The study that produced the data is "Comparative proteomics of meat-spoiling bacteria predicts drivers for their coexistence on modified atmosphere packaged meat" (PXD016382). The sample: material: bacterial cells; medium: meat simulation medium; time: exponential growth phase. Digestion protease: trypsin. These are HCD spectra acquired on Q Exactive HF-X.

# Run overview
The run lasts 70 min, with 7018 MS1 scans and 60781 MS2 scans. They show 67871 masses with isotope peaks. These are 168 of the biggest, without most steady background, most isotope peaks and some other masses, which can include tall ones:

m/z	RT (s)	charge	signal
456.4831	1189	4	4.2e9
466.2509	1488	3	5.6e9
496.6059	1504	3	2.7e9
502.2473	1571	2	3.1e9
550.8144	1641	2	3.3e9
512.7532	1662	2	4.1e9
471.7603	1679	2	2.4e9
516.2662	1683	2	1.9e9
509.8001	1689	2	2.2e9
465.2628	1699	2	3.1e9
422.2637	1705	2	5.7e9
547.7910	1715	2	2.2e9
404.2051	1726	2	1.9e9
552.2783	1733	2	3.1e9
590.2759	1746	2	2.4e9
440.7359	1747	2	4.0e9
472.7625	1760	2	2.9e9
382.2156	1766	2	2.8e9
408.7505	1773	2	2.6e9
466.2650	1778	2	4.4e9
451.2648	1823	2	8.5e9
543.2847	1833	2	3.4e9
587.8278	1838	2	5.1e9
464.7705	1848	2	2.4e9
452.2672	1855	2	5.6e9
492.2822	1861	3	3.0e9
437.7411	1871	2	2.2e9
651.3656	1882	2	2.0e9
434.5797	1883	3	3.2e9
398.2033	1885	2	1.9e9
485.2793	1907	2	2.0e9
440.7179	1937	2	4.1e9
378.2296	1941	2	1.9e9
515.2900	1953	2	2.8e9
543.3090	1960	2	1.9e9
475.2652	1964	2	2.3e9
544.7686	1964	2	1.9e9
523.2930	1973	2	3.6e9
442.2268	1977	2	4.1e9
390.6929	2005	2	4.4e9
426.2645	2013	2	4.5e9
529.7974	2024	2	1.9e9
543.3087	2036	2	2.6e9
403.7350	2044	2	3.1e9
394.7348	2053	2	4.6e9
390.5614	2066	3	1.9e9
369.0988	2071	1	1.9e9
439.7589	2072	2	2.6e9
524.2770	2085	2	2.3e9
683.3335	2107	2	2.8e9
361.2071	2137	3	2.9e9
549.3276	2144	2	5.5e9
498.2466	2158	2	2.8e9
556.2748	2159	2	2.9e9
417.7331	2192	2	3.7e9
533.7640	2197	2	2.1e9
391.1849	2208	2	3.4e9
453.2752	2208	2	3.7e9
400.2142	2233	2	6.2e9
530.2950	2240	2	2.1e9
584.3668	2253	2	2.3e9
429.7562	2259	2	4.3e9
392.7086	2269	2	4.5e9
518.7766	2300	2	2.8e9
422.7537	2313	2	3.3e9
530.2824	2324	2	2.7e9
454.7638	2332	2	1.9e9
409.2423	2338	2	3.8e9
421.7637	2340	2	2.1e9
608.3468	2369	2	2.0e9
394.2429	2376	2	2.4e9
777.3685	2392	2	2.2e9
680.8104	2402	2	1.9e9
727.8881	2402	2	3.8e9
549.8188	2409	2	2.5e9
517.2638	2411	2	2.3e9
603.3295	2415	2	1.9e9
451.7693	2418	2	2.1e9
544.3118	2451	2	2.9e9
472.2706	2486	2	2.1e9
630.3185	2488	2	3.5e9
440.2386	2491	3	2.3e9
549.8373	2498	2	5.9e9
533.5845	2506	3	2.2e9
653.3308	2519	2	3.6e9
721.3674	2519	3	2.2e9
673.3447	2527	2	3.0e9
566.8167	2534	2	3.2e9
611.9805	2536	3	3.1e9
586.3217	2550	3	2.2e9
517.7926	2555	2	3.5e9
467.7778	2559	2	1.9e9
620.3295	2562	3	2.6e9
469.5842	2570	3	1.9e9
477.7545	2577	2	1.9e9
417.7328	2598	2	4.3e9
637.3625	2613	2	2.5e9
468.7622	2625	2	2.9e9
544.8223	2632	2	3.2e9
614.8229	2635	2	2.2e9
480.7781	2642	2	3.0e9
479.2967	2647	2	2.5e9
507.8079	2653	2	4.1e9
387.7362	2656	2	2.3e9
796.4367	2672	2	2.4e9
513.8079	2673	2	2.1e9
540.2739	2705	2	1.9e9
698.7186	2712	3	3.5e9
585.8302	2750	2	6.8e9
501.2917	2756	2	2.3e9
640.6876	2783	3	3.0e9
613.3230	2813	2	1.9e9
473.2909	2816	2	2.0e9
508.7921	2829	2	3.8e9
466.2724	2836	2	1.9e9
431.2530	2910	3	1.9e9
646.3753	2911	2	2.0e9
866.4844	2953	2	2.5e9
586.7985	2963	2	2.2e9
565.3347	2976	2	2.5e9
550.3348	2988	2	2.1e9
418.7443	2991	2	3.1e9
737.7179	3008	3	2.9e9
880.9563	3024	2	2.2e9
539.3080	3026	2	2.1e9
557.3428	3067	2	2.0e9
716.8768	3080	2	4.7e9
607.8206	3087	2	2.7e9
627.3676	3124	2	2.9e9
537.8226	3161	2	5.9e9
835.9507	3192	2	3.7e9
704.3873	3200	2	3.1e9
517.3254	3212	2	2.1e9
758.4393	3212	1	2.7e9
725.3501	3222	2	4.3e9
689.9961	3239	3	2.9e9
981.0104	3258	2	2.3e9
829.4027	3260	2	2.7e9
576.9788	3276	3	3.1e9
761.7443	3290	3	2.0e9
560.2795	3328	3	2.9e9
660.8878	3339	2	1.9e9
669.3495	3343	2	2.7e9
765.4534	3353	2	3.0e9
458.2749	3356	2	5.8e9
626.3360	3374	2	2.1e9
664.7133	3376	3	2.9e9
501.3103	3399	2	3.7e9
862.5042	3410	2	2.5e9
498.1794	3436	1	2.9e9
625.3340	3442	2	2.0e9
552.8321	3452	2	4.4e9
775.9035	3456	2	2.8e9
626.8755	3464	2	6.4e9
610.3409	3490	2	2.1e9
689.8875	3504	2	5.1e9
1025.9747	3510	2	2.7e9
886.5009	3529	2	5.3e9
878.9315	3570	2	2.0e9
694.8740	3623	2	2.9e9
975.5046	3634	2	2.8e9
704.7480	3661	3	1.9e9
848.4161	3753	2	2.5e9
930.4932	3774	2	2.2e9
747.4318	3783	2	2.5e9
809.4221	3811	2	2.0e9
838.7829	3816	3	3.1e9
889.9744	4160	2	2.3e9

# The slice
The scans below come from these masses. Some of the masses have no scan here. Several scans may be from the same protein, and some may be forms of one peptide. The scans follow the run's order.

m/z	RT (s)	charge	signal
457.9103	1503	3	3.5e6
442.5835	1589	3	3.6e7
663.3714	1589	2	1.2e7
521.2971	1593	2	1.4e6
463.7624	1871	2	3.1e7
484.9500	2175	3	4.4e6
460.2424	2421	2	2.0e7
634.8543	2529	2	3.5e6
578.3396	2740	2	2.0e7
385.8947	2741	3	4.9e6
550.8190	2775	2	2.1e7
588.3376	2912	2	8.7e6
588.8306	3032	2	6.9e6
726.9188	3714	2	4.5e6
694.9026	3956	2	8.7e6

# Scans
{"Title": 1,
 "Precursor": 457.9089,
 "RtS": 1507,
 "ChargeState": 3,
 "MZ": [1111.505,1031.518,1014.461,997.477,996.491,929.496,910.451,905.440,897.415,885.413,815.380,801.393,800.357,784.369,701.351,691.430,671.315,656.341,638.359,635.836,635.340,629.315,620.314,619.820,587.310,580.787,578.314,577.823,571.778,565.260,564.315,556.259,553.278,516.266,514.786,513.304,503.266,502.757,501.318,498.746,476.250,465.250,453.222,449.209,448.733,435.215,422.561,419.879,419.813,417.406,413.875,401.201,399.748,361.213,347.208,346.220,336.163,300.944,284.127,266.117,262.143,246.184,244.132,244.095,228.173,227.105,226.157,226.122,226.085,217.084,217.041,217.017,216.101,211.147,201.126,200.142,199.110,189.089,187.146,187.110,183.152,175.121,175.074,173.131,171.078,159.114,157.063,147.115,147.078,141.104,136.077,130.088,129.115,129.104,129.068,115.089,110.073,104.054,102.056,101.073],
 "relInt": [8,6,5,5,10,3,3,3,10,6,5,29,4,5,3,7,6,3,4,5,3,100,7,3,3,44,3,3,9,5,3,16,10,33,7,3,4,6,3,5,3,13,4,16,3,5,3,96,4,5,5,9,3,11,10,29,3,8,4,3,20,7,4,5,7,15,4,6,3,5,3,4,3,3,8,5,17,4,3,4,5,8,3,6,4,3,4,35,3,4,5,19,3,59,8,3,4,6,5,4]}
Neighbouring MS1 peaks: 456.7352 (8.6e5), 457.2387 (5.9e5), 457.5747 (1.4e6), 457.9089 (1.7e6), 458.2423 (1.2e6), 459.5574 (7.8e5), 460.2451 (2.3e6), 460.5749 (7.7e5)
Proposed sequence: IPESSRNPEVDK at M+1
How sure: very strong
From: Ribosome biogenesis GTPase A (ylqF, A0AB35G0K2)
Peak assignments:
imm E 102.056
y1-H2O 129.104
imm R 129.115
y1-NH3 130.088
y1 147.115
a2 183.152
b2 211.147
y2-H2O 244.132
y2 262.143
y3 361.213
y11+++ 419.879
y9++ 516.266
y10-H2O++ 571.778
y10++ 580.787
y5 587.310
y11-H2O++ 620.314
y11++ 629.315
int PESSRN 671.315
y6 701.351
y9 1031.518

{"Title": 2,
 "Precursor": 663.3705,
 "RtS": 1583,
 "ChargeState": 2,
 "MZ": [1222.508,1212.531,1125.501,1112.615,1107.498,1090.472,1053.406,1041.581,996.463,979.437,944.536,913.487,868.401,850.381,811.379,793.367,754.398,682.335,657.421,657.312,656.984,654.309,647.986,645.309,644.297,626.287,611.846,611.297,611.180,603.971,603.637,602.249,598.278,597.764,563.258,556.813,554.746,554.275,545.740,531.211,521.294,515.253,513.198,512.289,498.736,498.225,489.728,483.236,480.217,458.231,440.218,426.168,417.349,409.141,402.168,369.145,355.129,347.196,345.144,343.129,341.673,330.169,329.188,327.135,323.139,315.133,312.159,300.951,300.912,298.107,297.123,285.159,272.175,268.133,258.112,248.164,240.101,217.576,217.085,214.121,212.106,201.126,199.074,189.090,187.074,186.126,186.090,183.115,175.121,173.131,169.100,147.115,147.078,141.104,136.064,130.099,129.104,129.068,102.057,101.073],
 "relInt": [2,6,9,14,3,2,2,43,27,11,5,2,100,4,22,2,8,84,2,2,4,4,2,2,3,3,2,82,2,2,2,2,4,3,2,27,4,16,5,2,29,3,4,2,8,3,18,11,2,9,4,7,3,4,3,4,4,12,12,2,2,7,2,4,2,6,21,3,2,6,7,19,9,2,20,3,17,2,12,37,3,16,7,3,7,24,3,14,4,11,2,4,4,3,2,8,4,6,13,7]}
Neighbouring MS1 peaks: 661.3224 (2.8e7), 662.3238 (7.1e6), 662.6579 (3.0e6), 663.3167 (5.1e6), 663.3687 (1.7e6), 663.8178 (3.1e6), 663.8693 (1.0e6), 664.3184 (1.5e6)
Proposed sequence: NVAPTADRPGVTK
How sure: strong
From: Ribosome biogenesis GTPase A (ylqF, A0AB35G0K2)
Peak assignments:
y1-H2O 129.104
y1 147.115
a2 186.126
b2 214.121
y2 248.164
b3-NH3 268.133
b3 285.159
y10-H2O++ 512.289
y10++ 521.294
y11++ 556.813
y9 944.536
y10 1041.581
y11 1112.615

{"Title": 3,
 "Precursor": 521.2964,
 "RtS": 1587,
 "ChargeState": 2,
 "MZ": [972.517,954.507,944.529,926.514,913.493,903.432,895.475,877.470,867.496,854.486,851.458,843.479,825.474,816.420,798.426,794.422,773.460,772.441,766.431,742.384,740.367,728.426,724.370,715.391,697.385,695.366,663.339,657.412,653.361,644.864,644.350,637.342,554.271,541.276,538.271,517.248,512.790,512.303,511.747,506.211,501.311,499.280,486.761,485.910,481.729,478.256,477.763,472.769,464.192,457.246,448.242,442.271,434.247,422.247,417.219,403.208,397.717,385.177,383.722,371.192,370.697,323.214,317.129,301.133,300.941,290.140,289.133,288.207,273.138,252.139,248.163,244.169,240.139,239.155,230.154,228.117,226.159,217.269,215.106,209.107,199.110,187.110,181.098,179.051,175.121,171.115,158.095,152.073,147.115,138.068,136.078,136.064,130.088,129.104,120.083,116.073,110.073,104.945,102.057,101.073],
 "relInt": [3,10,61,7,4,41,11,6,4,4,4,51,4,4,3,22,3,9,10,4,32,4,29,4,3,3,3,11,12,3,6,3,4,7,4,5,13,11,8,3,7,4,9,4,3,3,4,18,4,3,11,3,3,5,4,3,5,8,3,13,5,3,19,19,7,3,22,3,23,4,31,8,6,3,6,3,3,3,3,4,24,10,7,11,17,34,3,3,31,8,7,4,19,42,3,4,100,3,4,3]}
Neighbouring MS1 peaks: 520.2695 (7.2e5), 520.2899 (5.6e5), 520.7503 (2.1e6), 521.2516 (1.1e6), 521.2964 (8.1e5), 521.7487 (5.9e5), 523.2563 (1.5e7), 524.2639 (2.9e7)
Against scan 2, the neutral mass is about 284.15 Da lighter. The peaks in common include that scan's y1, y2 and y9.
Proposed sequence: PTADRPGVTK
How sure: very strong
From: Ribosome biogenesis GTPase A (ylqF, A0AB35G0K2)
Peak assignments:
y1-H2O 129.104
y1-NH3 130.088
y1 147.115
a2 171.115
b2-H2O 181.098
b2 199.110
y2-H2O 230.154
y2 248.163
b3-H2O 252.139
b4 385.177
b8++ 397.717
y8++ 422.247
b9++ 448.242
y9++ 472.769
y5 501.311
b5 541.276
y6 657.412
a8 766.431
y7 772.441
b8 794.422
y8-H2O 825.474
y8 843.479
b9-H2O 877.470
b9 895.475
y9-H2O 926.514
y9 944.529

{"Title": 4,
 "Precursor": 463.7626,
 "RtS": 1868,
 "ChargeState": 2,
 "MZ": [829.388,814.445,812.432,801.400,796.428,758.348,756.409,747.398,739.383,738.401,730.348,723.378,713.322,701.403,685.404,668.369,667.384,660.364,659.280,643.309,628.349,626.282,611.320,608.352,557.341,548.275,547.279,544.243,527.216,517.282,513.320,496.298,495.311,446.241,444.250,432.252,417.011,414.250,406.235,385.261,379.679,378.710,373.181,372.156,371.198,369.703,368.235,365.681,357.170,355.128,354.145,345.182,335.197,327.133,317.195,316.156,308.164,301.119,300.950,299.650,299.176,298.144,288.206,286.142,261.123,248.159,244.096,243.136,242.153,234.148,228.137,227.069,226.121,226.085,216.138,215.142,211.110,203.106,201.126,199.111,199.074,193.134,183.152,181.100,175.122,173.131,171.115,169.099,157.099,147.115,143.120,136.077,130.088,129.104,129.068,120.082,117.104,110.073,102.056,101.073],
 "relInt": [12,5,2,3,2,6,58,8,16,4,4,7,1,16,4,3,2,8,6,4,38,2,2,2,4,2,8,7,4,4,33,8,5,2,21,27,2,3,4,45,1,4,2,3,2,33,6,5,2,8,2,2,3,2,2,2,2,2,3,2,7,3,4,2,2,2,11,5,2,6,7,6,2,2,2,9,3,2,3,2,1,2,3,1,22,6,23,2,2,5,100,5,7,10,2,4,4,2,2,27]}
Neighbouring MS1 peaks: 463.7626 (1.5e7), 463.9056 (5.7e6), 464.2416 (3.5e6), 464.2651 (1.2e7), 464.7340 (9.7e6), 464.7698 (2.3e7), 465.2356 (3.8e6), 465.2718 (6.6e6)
Proposed sequence: GIQDQPIR
How sure: very strong
From: Ribosome biogenesis GTPase A (ylqF, A0AB35G0K2)
Peak assignments:
imm Q 101.073
a2 143.120
b2 171.115
y1 175.122
int QP 226.121
int IQ 242.153
int QD 244.096
y2 288.206
b3 299.176
y3-NH3 368.235
y6-H2O++ 369.703
int QDQ 372.156
y6++ 378.710
y3 385.261
y4-H2O 495.311
y4-NH3 496.298
y4 513.320
y5-NH3 611.320
y5 628.349
y6-H2O 738.401
y6-NH3 739.383
y6 756.409
Likely also present: DKEGNVSLDPTSK (3+, m/z 463.91): y1 147.115, y2 234.148, y3 335.197, y4 432.252, b5 544.243, y5 547.279, b6 643.309, y6 660.364, b7 730.348, y7 747.398

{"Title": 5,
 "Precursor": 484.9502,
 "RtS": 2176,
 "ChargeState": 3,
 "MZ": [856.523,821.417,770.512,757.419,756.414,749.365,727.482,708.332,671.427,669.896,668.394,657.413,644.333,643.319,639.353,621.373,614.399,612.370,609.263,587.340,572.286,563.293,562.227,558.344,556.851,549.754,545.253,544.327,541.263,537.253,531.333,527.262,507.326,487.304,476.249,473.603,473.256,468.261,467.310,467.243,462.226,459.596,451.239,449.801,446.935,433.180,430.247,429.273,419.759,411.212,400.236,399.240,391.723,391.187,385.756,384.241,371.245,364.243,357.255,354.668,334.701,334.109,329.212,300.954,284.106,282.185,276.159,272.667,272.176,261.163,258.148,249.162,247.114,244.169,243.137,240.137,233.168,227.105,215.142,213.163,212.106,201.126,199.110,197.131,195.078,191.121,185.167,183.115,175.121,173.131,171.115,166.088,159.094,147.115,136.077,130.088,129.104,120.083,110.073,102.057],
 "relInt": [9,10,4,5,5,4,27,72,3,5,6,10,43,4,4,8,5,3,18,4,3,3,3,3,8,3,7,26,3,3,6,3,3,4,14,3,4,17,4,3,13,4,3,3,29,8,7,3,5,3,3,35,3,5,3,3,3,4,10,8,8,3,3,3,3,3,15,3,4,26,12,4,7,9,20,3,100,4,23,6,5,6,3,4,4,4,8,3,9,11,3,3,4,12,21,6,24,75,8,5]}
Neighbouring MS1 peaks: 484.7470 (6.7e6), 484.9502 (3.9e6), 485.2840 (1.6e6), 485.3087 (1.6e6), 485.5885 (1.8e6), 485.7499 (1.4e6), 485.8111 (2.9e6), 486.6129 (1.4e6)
Proposed sequence: NPEVDKLIGSKPR
How sure: strong
From: Ribosome biogenesis GTPase A (ylqF, A0AB35G0K2)
Peak assignments:
imm E 102.057
y1 175.121
b2-NH3 195.078
b2 212.106
y2 272.176
y5++ 272.667
y6++ 329.212
y7++ 385.756
y12+++ 446.935
y8++ 449.801
y4 487.304
y5 544.327
y10++ 556.851
y11-H2O++ 612.370
y11++ 621.373
y6 657.413
y12++ 669.896
Likely also present: FIVM[Oxidation]ADEK (2+, m/z 484.75): y1 147.115, b2 261.163, y2 276.159, y3 391.187, y4 462.226, y5 609.263, y6 708.332, y7 821.417

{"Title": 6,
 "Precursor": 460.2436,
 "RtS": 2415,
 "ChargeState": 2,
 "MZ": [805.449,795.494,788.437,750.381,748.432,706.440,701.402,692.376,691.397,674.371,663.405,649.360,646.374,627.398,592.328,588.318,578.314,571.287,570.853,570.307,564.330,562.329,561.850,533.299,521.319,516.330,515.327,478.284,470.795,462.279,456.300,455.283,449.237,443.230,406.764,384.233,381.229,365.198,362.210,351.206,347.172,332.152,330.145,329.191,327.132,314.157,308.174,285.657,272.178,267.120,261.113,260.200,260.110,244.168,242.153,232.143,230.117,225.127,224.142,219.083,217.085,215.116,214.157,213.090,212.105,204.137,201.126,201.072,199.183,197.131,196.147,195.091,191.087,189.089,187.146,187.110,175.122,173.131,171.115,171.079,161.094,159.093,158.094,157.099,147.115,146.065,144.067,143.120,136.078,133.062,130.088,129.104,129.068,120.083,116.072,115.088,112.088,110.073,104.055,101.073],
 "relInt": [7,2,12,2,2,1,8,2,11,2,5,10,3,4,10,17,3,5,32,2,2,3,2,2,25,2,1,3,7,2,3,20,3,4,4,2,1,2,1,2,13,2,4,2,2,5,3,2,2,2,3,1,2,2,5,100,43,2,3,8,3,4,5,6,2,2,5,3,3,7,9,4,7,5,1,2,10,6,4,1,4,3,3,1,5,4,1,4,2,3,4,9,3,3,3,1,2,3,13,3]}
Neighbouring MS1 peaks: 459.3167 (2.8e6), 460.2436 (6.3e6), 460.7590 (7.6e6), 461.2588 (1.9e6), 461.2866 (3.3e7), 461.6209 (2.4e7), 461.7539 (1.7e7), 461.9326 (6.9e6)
Proposed sequence: MSIQIN[Deamidated]GR
How sure: very strong
From: 33 kDa chaperonin (hslO, A0AB35G132)
Peak assignments:
imm Q 101.073
imm M 104.055
imm R-NH3 112.088
y1-NH3 158.094
y1 175.122
a2 191.087
b2-H2O 201.072
y2-NH3 215.116
b2 219.083
y2 232.143
b3-H2O 314.157
y3-NH3 330.145
y3 347.172
y6++ 351.206
y4-NH3 443.230
y5-NH3 571.287
y5 588.318
y6 701.402
y7 788.437

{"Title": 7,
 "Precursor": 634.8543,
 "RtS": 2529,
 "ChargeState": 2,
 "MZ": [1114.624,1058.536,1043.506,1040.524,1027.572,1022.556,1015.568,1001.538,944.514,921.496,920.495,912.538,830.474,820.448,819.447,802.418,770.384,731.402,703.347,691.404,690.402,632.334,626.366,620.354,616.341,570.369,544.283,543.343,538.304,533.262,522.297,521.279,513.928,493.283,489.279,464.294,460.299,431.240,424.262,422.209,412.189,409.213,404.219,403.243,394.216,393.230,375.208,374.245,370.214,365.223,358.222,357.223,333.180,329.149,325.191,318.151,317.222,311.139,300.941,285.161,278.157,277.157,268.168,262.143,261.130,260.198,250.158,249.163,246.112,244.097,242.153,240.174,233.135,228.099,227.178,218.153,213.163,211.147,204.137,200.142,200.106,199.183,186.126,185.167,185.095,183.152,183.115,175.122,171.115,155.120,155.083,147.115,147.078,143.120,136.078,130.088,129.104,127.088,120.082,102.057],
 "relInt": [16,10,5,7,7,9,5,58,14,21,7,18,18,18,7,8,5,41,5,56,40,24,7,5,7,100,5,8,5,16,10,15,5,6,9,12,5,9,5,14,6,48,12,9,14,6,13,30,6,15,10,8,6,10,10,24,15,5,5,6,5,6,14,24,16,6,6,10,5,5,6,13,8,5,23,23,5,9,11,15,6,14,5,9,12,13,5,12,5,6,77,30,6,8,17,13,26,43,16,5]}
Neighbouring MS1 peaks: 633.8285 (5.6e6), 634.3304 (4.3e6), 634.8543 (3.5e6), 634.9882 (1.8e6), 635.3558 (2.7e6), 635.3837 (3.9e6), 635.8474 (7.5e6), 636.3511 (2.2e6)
Proposed sequence: GPIGNVVVEADAK
How sure: very strong
From: 33 kDa chaperonin (hslO, A0AB35G132)
Peak assignments:
imm E 102.057
a2 127.088
y1-H2O 129.104
y1-NH3 130.088
y1 147.115
b2 155.083
y2-H2O 200.142
y2 218.153
a3 240.174
b3-H2O 250.158
b3 268.168
int IGN 285.161
b4 325.191
y3 333.180
int GNVV 370.214
y4 404.219
b5-NH3 422.209
b6-NH3 521.279
y5 533.262
b6 538.304
b7-NH3 620.354
y6 632.334
y7 731.402
y8 830.474
y9 944.514
y10 1001.538
y11 1114.624
Likely also present: SGTTTEPSIAFR (2+, m/z 633.83): y1 175.122, b3 246.112, y3 393.230, y6 690.402, y7 819.447, y8 920.495

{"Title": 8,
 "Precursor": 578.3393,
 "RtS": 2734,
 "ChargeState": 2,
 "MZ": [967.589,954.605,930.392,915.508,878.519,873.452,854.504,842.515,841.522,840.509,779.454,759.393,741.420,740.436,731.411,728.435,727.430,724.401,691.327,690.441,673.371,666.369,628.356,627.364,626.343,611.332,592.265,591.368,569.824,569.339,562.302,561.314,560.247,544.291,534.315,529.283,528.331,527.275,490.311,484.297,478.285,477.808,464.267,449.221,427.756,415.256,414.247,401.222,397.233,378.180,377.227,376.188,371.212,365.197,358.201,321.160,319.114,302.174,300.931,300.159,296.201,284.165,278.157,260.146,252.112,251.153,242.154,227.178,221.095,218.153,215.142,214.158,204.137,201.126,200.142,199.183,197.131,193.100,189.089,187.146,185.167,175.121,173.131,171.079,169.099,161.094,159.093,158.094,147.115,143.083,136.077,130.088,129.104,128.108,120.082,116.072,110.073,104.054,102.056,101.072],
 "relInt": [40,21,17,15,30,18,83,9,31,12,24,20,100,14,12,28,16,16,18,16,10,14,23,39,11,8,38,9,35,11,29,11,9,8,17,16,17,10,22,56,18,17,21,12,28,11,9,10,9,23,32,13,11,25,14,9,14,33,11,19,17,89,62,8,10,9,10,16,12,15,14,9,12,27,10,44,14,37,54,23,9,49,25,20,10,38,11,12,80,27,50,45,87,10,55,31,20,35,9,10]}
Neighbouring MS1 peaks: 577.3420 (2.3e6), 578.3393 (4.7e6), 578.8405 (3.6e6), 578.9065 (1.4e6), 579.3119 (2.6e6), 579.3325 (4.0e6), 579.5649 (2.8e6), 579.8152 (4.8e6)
Proposed sequence: STLLNHLVMK
How sure: very strong
From: Ribosome biogenesis GTPase A (ylqF, A0AB35G0K2)
Peak assignments:
imm M 104.054
imm H 110.073
y1-H2O 129.104
y1-NH3 130.088
y1 147.115
a2 161.094
b2-H2O 171.079
int TL-CO 187.146
b2 189.089
int TL-H2O 197.131
int LL-CO 199.183
int TL 215.142
int LL 227.178
int HL 251.153
int NH 252.112
y2-H2O 260.146
y2 278.157
b3-H2O 284.165
b3 302.174
int LNH 365.197
y6++ 371.212
y3 377.227
b4 415.256
y7++ 427.756
int NHLV 464.267
int LLNH 478.285
y8++ 484.297
y4 490.311
parent-H2O++ 569.339
parent-NH3++ 569.824
b6 666.369
y6 741.420
b7 779.454
y7 854.504
b8 878.519
y8 967.589

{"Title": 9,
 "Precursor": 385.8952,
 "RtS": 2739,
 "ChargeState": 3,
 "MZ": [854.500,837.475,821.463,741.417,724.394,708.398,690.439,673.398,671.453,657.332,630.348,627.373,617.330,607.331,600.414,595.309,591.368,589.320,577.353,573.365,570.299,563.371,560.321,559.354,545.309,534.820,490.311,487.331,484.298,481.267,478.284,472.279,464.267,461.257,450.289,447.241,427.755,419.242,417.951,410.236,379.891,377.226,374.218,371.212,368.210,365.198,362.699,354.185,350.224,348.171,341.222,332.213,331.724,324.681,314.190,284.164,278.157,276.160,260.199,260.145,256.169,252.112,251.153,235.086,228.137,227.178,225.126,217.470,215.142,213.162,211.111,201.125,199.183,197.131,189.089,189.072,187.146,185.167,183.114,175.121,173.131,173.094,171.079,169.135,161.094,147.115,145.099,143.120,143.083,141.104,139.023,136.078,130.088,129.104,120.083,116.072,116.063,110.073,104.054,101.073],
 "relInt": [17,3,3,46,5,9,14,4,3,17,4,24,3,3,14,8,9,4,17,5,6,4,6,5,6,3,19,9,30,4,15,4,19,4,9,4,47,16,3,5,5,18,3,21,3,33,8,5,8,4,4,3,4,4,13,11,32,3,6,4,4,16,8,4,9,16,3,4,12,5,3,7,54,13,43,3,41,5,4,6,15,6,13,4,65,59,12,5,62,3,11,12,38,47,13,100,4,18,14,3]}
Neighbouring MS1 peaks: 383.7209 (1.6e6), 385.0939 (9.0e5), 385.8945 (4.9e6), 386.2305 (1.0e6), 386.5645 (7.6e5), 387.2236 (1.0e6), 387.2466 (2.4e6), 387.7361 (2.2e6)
The same neutral mass as scan 8, at another charge and at about the same time. Shared peaks include that scan's y2, y3, y4, y6, y6++, y7, y7++ and y8++.
Proposed sequence: STLLNHLVMK
How sure: very strong
From: Ribosome biogenesis GTPase A (ylqF, A0AB35G0K2)
Peak assignments:
imm M 104.054
imm H 110.073
y1-H2O 129.104
y1-NH3 130.088
y1 147.115
a2 161.094
b2-H2O 171.079
int LV-CO 185.167
int TL-CO 187.146
b2 189.089
int TL-H2O 197.131
int LL-CO 199.183
int LV 213.162
int TL 215.142
int LL 227.178
int LN 228.137
int HL 251.153
int NH 252.112
y2-H2O 260.145
y2 278.157
b3-H2O 284.164
y5++ 314.190
b6-H2O++ 324.681
int LLN 341.222
int HLV 350.224
y6-NH3++ 362.699
int LNH 365.198
y6++ 371.212
y3 377.226
parent-H2O+++ 379.891
y7-NH3++ 419.242
y7++ 427.755
int NHLV 464.267
int LLNH 478.284
int HLVM 481.267
y8++ 484.298
y4 490.311
y9++ 534.820
y5 627.373
y6-NH3 724.394
y6 741.417
y7-NH3 837.475
y7 854.500

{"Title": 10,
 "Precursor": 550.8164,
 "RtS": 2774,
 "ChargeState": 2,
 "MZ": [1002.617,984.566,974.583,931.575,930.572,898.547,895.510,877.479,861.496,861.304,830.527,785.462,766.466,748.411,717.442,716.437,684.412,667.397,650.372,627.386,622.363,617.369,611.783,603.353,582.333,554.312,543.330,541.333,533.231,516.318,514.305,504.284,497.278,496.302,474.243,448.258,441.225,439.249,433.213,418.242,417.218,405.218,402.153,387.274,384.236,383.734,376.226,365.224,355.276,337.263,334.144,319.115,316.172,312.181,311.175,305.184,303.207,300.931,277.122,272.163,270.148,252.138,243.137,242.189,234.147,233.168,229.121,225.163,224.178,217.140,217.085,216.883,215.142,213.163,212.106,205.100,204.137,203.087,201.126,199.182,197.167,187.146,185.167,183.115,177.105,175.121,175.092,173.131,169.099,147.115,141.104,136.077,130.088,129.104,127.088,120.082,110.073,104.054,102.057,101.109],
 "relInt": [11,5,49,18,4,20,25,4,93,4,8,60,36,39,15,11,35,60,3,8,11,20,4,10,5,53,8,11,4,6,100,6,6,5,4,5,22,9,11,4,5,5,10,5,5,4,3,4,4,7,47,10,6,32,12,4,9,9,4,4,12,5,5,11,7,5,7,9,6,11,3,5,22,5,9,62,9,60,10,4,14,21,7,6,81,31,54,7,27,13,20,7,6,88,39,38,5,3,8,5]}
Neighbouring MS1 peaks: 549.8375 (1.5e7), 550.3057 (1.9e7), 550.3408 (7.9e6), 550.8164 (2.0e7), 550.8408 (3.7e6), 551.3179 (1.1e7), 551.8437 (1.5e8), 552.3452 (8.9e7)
Proposed sequence: AMITGIPNVGK
How sure: very strong
From: Ribosome biogenesis GTPase A (ylqF, A0AB35G0K2)
Peak assignments:
imm K 101.109
imm M 104.054
y1-H2O 129.104
y1-NH3 130.088
y1 147.115
a2 175.092
b2 203.087
y2 204.137
int ITG 272.163
y3 303.207
int PNV 311.175
b3 316.172
b4 417.218
b5 474.243
y5-NH3 497.278
y5 514.305
y6 627.386
y7 684.412
y8 785.462
y9 898.547

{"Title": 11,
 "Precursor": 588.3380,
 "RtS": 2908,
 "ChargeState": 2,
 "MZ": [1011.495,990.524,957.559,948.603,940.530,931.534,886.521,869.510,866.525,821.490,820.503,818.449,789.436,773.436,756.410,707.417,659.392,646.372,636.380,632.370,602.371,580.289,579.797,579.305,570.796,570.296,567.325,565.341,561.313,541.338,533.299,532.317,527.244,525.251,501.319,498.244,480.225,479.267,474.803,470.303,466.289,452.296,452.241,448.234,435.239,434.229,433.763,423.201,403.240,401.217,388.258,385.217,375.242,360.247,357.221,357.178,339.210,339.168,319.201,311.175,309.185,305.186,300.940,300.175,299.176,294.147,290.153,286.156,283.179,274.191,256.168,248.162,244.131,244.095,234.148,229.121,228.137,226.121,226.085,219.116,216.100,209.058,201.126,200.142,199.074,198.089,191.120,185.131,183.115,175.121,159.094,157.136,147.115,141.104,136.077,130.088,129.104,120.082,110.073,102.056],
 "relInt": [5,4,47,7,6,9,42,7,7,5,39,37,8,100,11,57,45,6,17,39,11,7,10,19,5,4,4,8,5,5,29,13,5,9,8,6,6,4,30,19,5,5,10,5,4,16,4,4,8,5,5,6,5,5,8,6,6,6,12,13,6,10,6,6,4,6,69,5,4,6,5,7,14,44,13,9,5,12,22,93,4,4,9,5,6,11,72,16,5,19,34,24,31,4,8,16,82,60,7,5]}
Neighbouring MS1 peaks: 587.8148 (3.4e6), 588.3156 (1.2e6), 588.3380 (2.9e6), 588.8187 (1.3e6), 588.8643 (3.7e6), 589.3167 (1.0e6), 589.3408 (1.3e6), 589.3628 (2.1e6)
Proposed sequence: AFALNGTNLVR
How sure: very strong
From: 33 kDa chaperonin (hslO, A0AB35G132)
Peak assignments:
imm F 120.082
y1 175.121
a2 191.120
b2 219.116
y2 274.191
b3 290.153
int ALN 299.176
a4 375.242
b4 403.240
y4 501.319
y5 602.371
y6 659.392
y7-NH3 756.410
y7 773.436
y8 886.521
y9-NH3 940.530
y9 957.559
Likely also present: LDKLAAIFASK (2+, m/z 588.86): y1 147.115, b2 229.121, y2 234.148, y3 305.186, b4 470.303, b5 541.338, y5 565.341, y6 636.380, y7 707.417, y8 820.503, y9 948.603

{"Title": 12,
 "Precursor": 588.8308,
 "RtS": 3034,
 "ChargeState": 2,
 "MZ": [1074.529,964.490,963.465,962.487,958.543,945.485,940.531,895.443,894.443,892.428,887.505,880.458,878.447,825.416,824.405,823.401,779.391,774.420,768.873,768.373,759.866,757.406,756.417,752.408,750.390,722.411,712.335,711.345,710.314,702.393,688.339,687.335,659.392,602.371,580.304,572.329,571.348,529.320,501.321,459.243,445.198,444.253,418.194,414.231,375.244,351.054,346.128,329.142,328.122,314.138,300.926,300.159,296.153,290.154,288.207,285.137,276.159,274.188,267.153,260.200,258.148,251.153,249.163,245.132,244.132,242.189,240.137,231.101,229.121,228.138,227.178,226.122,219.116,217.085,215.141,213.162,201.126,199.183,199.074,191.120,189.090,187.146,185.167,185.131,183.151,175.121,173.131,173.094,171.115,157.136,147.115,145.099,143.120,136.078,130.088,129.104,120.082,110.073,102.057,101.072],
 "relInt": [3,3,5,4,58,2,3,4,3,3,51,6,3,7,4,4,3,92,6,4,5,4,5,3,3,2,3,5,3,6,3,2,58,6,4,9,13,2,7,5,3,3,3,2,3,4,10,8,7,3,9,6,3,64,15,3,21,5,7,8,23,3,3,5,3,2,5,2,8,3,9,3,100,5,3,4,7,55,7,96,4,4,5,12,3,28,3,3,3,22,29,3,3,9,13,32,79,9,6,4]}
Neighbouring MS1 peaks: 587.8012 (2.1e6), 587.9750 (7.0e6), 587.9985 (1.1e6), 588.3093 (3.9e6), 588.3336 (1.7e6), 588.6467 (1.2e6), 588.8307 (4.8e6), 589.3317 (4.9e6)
Against scan 11, the neutral mass is about 0.99 Da heavier. Recurring here: scan 11's b2, b3, y1, y2, y4, y5 and y6. Moved by the same mass: that scan's y7 to 774.420, y8 to 887.505, y9 to 958.543.
Proposed sequence: AFALN[Deamidated]GTNLVR
How sure: very strong
From: 33 kDa chaperonin (hslO, A0AB35G132)
Peak assignments:
imm F 120.082
int AL-CO 157.136
y1 175.121
int AL 185.131
int LV-CO 185.167
a2 191.120
int LN[Deamidated]-CO 201.126
int LV 213.162
b2 219.116
int NL 228.138
int LN[Deamidated] 229.121
y2 274.188
b3 290.154
int ALN[Deamidated] 300.159
y8++ 444.253
y4 501.321
y5 602.371
y6 659.392
y7 774.420
y8 887.505
y9-H2O 940.531
y9 958.543

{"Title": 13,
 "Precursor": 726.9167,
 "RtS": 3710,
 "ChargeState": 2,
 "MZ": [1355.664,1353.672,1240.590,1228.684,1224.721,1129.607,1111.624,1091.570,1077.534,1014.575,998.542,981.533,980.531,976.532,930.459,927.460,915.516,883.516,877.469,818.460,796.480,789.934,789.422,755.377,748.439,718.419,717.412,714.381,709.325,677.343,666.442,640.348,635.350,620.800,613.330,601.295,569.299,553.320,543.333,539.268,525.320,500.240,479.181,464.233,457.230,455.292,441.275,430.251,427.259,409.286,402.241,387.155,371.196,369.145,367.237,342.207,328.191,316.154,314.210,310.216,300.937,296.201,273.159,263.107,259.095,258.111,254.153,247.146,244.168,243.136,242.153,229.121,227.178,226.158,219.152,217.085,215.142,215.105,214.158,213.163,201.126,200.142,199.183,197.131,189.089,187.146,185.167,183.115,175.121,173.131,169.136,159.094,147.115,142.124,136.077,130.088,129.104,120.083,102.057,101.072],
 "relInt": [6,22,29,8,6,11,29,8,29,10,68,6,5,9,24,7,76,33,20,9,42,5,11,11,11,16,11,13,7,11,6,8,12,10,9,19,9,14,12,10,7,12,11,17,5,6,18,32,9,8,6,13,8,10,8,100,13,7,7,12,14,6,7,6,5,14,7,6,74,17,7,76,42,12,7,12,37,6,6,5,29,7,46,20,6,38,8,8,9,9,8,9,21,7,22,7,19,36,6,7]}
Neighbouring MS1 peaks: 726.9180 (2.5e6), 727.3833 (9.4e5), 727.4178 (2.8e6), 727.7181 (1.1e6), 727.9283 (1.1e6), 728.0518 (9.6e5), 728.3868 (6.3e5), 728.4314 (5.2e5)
Proposed sequence: LDLLDSPGVLWPK
How sure: very strong
From: Ribosome biogenesis GTPase A (ylqF, A0AB35G0K2)
Peak assignments:
y1-H2O 129.104
y1-NH3 130.088
y1 147.115
imm W 159.094
a2 201.126
y2-H2O 226.158
b2 229.121
y2 244.168
int PGV 254.153
a3 314.210
int LDS 316.154
b3 342.207
int PGVL 367.237
y3 430.251
b4 455.292
y4 543.333
int PGVLW 553.320
y7 796.480
y8 883.516
y9-H2O 980.531
y9-H2O 13C 981.533
y9 998.542
y10 1111.624
y11 1224.721
Likely also present: LTIEEQILYFSELHGMTR (3+, m/z 727.39): y1 175.121, b2 215.142, y4 464.233, y5 601.295, y6 714.381, y8 930.459, y9 1077.534, y10 1240.590, y11 1353.672

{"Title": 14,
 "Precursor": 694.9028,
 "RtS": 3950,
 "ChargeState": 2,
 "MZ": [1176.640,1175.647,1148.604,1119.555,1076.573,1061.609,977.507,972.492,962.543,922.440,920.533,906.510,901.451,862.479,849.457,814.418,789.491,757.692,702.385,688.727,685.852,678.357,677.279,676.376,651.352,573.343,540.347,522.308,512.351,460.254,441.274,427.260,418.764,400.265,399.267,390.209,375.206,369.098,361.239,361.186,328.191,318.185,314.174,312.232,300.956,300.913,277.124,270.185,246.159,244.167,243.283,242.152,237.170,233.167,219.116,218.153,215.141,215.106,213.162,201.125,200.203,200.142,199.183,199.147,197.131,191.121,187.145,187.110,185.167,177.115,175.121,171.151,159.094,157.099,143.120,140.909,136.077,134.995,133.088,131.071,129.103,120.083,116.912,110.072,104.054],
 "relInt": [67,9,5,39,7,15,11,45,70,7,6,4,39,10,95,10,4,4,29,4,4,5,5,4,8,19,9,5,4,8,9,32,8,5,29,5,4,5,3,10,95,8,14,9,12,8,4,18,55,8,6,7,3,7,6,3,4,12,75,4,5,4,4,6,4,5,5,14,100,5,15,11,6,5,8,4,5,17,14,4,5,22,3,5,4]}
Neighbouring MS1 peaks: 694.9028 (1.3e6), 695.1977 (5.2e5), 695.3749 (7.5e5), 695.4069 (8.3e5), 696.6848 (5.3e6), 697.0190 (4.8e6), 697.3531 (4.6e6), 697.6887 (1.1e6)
Proposed sequence: LVDVIFELVDAR
How sure: very strong
From: Ribosome biogenesis GTPase A (ylqF, A0AB35G0K2)
Peak assignments:
imm F 120.083
y1 175.121
a2 185.167
int VD-CO 187.110
b2 213.162
int VD 215.106
y2 246.159
int VDV 314.174
b3 328.191
y3 361.186
int IFE 390.209
a4 399.267
b4 427.260
y4 460.254
a5 512.351
y9-H2O++ 522.308
b5 540.347
y5 573.343
y6 702.385
y7 849.457
y8 962.543
y9 1061.609
y10 1176.640
Likely also present: VGIFASYESFLR (2+, m/z 694.87): b2 157.099, b3 270.185, y5 651.352, y6 814.418, y7 901.451, y8 972.492, y9 1119.555

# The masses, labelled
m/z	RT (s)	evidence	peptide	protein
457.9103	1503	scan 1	IPESSRNPEVDK at M+1	ylqF
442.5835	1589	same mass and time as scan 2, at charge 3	NVAPTADRPGVTK	ylqF
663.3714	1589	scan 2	NVAPTADRPGVTK	ylqF
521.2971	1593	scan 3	PTADRPGVTK	ylqF
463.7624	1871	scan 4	GIQDQPIR	ylqF
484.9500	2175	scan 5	NPEVDKLIGSKPR	ylqF
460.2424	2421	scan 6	MSIQIN[Deamidated]GR	hslO
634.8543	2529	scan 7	GPIGNVVVEADAK	hslO
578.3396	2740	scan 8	STLLNHLVMK	ylqF
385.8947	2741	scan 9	STLLNHLVMK	ylqF
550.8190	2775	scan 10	AMITGIPNVGK	ylqF
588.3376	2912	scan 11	AFALNGTNLVR	hslO
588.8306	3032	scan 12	AFALN[Deamidated]GTNLVR	hslO
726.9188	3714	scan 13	LDLLDSPGVLWPK	ylqF
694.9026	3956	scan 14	LVDVIFELVDAR	ylqF

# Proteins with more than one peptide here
- Scans 1, 2, 3, 4, 5, 8, 9, 10, 13 and 14: 9 peptides of Ribosome biogenesis GTPase A (ylqF, A0AB35G0K2). These scans cover residues 25-55, 117-158 and 169-181 of its 284 residues.
- Scans 6, 7, 11 and 12: 3 peptides of 33 kDa chaperonin (hslO, A0AB35G132). These scans cover residues 17-27 and 64-84 of its 298 residues.